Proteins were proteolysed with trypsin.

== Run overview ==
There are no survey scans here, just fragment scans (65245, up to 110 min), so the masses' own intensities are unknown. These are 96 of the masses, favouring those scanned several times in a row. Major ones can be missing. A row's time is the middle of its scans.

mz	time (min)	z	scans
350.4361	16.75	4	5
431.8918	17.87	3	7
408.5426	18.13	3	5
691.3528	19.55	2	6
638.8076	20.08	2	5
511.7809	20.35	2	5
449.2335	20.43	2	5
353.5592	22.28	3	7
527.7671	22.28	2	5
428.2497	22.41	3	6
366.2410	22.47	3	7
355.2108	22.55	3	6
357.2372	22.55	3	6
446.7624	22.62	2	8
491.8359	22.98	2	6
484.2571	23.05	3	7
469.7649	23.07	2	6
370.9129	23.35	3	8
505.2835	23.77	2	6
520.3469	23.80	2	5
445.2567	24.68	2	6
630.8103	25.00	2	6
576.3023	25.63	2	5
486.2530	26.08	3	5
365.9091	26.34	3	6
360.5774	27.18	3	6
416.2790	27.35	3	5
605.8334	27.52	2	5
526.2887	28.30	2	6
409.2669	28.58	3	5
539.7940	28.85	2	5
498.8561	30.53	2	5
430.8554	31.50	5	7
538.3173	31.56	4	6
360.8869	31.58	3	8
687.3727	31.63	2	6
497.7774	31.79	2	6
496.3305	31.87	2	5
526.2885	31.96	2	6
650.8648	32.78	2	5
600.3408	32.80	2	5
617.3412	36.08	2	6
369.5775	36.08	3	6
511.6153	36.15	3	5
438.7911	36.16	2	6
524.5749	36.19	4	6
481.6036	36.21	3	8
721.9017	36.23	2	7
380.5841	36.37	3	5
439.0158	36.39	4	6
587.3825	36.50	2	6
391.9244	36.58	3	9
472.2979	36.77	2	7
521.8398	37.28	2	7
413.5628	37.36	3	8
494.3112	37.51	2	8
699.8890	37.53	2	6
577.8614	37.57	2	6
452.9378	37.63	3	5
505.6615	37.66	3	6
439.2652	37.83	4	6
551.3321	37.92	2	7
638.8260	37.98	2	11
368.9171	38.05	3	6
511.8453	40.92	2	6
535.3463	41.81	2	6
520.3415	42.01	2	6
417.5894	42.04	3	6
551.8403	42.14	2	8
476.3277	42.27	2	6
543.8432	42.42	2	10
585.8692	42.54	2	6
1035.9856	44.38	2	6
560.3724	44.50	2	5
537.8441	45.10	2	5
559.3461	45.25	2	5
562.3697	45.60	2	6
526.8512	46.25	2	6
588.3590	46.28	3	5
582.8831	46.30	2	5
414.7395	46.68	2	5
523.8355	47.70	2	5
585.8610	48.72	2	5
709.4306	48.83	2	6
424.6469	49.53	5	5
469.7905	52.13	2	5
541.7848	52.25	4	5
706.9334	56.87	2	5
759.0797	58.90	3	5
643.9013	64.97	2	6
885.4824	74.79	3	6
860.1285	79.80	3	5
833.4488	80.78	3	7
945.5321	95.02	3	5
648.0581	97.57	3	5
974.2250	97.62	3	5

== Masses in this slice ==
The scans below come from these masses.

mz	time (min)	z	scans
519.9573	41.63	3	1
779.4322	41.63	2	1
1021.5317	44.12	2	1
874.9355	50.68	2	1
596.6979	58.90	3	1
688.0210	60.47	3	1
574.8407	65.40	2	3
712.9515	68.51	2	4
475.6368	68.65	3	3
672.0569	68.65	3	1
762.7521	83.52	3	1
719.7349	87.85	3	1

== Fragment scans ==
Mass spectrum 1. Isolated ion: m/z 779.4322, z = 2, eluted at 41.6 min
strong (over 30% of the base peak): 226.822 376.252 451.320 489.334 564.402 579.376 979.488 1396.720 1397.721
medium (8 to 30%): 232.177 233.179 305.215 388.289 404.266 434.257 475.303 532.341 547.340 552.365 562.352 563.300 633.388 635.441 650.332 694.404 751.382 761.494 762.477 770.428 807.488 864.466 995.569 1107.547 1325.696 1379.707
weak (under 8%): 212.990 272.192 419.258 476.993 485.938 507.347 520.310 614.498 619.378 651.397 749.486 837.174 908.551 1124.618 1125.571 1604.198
Match: (tmtpro)-EESTIDQK(tmtpro) (confident, 99%)
Matched peaks:
ion	m/z
whole tag	305.215
b1	434.257
y1	451.320
y2-NH3	562.352
b2	563.300
y2	579.376
b3	650.332
y3	694.404
b4	751.382
p-H2O++	770.428
y4	807.488
b5	864.466
y5	908.551
b6	979.488
y6	995.569
b7	1107.547
y7	1124.618

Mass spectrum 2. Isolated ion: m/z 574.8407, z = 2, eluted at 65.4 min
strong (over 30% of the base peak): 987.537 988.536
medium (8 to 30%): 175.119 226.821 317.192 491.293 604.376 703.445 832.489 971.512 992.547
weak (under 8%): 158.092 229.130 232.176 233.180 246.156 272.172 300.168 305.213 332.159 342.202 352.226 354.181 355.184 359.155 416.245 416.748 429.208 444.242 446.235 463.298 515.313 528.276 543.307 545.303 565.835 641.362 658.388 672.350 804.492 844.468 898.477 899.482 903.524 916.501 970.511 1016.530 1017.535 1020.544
Match: (tmtpro)-WIVEAAR (confident, 99%)
Matched peaks:
ion	m/z
y1-NH3	158.092
y1	175.119
y2-NH3	229.130
y2	246.156
y3-NH3	300.168
whole tag	305.213
y3	317.192
int(IVE)	342.202
y4-NH3	429.208
y4	446.235
a1	463.298
b1	491.293
y5-NH3	528.276
y5	545.303
p-H2O++	565.835
b2	604.376
y6-NH3	641.362
y6	658.388
b3	703.445
a4	804.492
b4	832.489
b5	903.524

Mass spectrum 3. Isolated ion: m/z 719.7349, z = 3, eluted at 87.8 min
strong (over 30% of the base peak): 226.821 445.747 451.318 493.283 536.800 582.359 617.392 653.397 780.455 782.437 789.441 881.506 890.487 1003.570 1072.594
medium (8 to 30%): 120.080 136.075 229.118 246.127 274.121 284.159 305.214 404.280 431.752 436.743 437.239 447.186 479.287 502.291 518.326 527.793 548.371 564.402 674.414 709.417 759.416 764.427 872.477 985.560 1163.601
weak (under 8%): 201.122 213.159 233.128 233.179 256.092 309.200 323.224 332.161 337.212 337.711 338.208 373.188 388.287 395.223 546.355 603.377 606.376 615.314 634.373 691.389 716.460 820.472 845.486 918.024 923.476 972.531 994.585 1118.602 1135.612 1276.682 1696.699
Match: (tmtpro)-VNVGDTLC(cam)IVEAMK(tmtpro) (confident, 99%)
Matched peaks:
ion	m/z
int(VE-CO)	201.122
int(IV)	213.159
int(VE)	229.118
int(LC(cam)-CO)	246.127
int(LC(cam))	274.121
whole tag	305.214
int(C(cam)IV)	373.188
b1	404.280
y1	451.318
b2	518.326
y2	582.359
b3	617.392
y3	653.397
b4	674.414
y4-H2O	764.427
y4	782.437
b5	789.441
b6-H2O	872.477
y5	881.506
b6	890.487
b7-H2O	985.560
y6	994.585
b7	1003.570
a8	1135.612
b8	1163.601
b9	1276.682

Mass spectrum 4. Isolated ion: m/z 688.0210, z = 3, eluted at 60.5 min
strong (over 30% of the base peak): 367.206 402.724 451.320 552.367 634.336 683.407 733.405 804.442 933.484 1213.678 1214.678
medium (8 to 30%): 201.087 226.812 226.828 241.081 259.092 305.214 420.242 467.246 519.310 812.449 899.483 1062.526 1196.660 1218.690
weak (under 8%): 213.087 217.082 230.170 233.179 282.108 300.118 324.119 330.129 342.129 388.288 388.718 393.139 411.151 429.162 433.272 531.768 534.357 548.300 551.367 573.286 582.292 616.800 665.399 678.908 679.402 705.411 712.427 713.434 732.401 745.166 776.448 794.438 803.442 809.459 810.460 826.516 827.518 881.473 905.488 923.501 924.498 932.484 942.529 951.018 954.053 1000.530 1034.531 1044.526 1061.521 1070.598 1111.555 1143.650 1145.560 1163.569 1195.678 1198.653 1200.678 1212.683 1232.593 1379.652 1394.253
Match: (tmtpro)-DVDVAEETSEMTK(tmtpro) (confident, 99%)
Matched peaks:
ion	m/z
int(AE)	201.087
int(SE)	217.082
int(EE-H2O)	241.081
int(EE)	259.092
whole tag	305.214
int(AEE)	330.129
b1	420.242
y1	451.320
b2	519.310
y2-H2O	534.357
y2	552.367
b3	634.336
y3-H2O	665.399
y3	683.407
a4	705.411
b4	733.405
a5	776.448
y4-H2O	794.438
b5	804.442
y4	812.449
y5-H2O	881.473
y5	899.483
a6	905.488
b6	933.484
y6	1000.530
a7	1034.531
b7-H2O	1044.526
b7	1062.526
y7-H2O	1111.555
b8-H2O	1145.560
b8	1163.569
b9-H2O	1232.593
b10	1379.652

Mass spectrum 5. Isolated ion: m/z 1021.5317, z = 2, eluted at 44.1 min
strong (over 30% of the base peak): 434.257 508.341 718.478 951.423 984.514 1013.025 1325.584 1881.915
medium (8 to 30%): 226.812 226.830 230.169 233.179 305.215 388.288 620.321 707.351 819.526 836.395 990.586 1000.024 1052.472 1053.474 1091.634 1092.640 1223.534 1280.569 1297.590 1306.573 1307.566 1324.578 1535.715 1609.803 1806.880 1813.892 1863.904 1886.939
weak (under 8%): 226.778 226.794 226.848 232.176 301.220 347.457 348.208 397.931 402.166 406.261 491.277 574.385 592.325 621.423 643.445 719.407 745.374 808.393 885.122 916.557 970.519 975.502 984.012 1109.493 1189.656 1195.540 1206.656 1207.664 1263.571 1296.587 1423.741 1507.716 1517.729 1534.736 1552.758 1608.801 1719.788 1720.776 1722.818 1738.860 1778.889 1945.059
Match: (tmtpro)-EGESEDTGNTPIK(tmtpro)G (confident, 99%)
Matched peaks:
ion	m/z
whole tag	305.215
a1	406.261
b1	434.257
b2	491.277
y2	508.341
a3	592.325
b3	620.321
y3	621.423
int(PIK(tmtpro))	643.445
b4	707.351
y4	718.478
y5	819.526
b5	836.395
b6	951.423
b13-NH3++	975.502
b13++	984.012
y7	990.586
p-NH3++	1013.025
b7	1052.472
b7 M+1	1053.474
y8	1091.634
y8 M+1	1092.640
b8	1109.493
a9	1195.540
y9	1206.656
b9	1223.534
a10	1296.587
b10-H2O	1306.573
b10-NH3	1307.566
b10	1324.578
b10 M+1	1325.584
y13	1608.801

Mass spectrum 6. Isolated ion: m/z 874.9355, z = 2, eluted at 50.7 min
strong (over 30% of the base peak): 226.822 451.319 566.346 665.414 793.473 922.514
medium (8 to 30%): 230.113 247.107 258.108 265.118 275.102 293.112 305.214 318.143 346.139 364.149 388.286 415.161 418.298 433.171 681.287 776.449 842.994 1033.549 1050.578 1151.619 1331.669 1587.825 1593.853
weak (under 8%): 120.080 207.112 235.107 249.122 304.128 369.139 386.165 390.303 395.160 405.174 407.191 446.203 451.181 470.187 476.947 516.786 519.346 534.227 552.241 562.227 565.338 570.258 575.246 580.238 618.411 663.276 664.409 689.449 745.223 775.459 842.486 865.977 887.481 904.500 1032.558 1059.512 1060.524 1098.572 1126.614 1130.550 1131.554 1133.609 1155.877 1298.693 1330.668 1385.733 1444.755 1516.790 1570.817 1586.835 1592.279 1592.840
Match: EYASFTQEQVDK(tmtpro) (confident, 99%)
Matched peaks:
ion	m/z
imm F	120.080
int(YA-CO)	207.112
int(TQ)	230.113
int(YA)	235.107
int(FT)	249.122
int(QE)	258.108
a2	265.118
b2-H2O	275.102
b2	293.112
whole tag	305.214
b3-H2O	346.139
b3	364.149
int(QEQ)	386.165
int(ASFT)	407.191
b4-H2O	433.171
b4	451.181
y1	451.319
y6-H2O++	516.786
y2	566.346
b5-H2O	580.238
y3	665.414
b6-H2O	681.287
y4-H2O	775.459
y4-NH3	776.449
y4	793.473
y5-H2O	904.500
y5	922.514
y6-H2O	1032.558
y6-NH3	1033.549
y6	1050.578
y7-H2O	1133.609
y7	1151.619
y8	1298.693

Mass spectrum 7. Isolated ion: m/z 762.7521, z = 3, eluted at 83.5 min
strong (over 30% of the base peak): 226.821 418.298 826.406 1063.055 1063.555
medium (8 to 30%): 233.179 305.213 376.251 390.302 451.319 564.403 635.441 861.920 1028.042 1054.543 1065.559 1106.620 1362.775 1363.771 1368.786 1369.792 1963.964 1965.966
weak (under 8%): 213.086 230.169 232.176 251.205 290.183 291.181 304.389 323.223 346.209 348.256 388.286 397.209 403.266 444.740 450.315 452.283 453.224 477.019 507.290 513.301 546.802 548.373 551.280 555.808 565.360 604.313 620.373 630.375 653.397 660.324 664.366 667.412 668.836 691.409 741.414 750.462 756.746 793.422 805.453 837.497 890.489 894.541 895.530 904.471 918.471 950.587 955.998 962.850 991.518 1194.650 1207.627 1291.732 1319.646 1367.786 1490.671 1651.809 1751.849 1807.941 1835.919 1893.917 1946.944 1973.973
Match: (tmtpro)-AMLANMRDELSDALK(tmtpro) (confident, 99%)
Matched peaks:
ion	m/z
whole tag	305.213
a1	348.256
b1	376.251
y1	451.319
b2	507.290
b7++	546.802
y2	564.403
b8++	604.313
b3	620.373
y3	635.441
b9-NH3++	660.324
b9++	668.836
b4	691.409
y4	750.462
p-H2O+++	756.746
b5	805.453
b12++	826.406
y5	837.497
b13++	861.920
y13++	890.489
b14++	918.471
y6	950.587
y14++	955.998
y8	1194.650
b8	1207.627
b9-NH3	1319.646
b12	1651.809
a14	1807.941
b14	1835.919

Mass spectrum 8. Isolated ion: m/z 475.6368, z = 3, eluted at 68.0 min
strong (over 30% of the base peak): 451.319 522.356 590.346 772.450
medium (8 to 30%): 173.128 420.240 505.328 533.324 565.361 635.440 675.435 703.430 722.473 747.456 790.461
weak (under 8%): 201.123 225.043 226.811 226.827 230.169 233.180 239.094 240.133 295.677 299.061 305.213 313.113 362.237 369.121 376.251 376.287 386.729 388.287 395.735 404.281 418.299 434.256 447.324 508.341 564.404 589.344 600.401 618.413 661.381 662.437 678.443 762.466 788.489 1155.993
Match: (tmtpro)-DIGISIAK(tmtpro) (confident, 98%)
Matched peaks:
ion	m/z
int(IS-CO)	173.128
int(IS)	201.123
whole tag	305.213
b1	420.240
y1	451.319
a2	505.328
y2	522.356
b2	533.324
b3	590.346
y3-NH3	618.413
y3	635.440
a4	675.435
b4	703.430
y4	722.473
a5	762.466
b5-H2O	772.450
b5	790.461

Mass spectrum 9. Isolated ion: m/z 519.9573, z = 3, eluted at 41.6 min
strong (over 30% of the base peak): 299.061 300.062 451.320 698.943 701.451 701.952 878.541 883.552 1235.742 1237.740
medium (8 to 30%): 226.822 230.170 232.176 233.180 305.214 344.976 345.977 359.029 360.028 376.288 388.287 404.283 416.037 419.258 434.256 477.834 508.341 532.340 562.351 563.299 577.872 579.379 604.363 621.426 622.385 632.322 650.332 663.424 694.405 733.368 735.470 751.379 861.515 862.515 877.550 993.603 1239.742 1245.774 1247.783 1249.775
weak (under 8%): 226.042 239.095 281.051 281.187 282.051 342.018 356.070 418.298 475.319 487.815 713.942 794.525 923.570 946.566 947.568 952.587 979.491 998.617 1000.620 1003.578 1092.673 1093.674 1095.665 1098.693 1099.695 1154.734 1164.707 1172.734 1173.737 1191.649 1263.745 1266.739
Same neutral mass as scan 1, in a different charge state and at about the same time. The peaks in common include that scan's b1, b2, b3, b4, b6, y1, y2 and y3.
Match: (tmtpro)-EESTIDQK(tmtpro) (probable, 90%)
Matched peaks:
ion	m/z
whole tag	305.214
b1	434.256
y1	451.320
y2-NH3	562.351
b2	563.299
y2	579.379
b3-H2O	632.322
b3	650.332
y3	694.405
b4-H2O	733.368
b4	751.379
b6	979.491

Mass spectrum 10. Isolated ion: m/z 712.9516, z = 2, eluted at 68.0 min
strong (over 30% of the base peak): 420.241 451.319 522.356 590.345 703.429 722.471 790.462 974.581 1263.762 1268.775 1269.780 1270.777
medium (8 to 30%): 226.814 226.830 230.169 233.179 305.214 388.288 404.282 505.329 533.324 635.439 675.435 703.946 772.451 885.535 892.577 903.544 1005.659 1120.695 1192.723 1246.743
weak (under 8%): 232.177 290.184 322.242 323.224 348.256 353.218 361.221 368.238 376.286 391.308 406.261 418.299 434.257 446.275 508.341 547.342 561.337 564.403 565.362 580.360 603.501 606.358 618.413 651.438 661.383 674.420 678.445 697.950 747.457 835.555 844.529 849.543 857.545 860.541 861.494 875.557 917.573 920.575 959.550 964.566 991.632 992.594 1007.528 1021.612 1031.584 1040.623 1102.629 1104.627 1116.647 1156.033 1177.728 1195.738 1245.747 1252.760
Same neutral mass as scan 8, at another charge and at about the same time. Recurring here: scan 8's b2, b3, b4, b5, y1, y2, y3 and y4.
Match: (tmtpro)-DIGISIAK(tmtpro) (confident, 98%)
Matched peaks:
ion	m/z
whole tag	305.214
b1	420.241
y1	451.319
a2	505.329
y2	522.356
b2	533.324
b3	590.345
y3-NH3	618.413
y3	635.439
a4	675.435
b4	703.429
p-H2O++	703.946
y4	722.471
b5-H2O	772.451
b5	790.462
y5	835.555
y6-NH3	875.557
b6-H2O	885.535
y6	892.577
b6	903.544
b7	974.581
y7	1005.659

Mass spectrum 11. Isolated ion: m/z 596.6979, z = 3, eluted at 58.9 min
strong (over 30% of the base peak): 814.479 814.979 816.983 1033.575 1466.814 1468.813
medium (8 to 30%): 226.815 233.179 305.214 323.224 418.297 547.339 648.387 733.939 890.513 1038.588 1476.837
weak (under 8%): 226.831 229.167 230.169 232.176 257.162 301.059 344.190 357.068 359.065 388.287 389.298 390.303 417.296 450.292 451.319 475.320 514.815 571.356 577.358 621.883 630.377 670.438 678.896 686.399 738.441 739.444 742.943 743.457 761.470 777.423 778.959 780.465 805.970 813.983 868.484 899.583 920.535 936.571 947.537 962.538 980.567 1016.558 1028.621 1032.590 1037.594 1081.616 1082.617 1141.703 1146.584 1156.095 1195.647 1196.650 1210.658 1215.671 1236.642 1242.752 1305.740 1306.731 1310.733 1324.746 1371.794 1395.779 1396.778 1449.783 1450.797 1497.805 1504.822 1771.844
Match: no peptide assigned

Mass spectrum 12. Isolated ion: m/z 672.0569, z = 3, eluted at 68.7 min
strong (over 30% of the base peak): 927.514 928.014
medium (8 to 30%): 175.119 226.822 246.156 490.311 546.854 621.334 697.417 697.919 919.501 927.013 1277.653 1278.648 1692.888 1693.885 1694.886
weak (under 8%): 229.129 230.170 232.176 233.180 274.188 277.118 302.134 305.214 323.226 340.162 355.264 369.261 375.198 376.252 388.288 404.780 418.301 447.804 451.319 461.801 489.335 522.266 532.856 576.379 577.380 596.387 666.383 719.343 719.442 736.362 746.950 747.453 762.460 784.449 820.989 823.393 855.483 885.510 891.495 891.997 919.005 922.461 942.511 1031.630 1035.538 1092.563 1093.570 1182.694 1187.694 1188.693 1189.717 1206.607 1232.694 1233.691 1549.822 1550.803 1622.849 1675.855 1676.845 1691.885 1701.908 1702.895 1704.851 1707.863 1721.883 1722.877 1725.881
Match: (tmtpro)-K(tmtpro)ANGLVSDVFEAR (confident, 99%)
Matched peaks:
ion	m/z
y1	175.119
y2-NH3	229.129
y2	246.156
int(VSD)	302.134
whole tag	305.214
b1++	369.261
y3	375.198
b2++	404.780
b3++	461.801
b4++	490.311
y4	522.266
b5++	546.854
b6++	596.387
y5	621.334
p-NH3+++	666.383
b8++	697.417
b8++ M+1	697.919
y6	736.362
b9++	746.950
b9++ M+1	747.453
y7	823.393
y8	922.461
y9	1035.538
y10	1092.563
y11	1206.607
y12	1277.653
y12 M+1	1278.648

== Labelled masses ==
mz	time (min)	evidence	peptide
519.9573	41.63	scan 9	(tmtpro)-EESTIDQK(tmtpro)
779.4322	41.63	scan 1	(tmtpro)-EESTIDQK(tmtpro)
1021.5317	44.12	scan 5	(tmtpro)-EGESEDTGNTPIK(tmtpro)G
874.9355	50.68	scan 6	EYASFTQEQVDK(tmtpro)
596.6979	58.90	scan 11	unknown
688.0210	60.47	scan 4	(tmtpro)-DVDVAEETSEMTK(tmtpro)
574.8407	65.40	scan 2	(tmtpro)-WIVEAAR
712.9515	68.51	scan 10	(tmtpro)-DIGISIAK(tmtpro)
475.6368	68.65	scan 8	(tmtpro)-DIGISIAK(tmtpro)
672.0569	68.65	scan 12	(tmtpro)-K(tmtpro)ANGLVSDVFEAR
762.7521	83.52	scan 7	(tmtpro)-AMLANMRDELSDALK(tmtpro)
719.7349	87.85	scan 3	(tmtpro)-VNVGDTLC(cam)IVEAMK(tmtpro)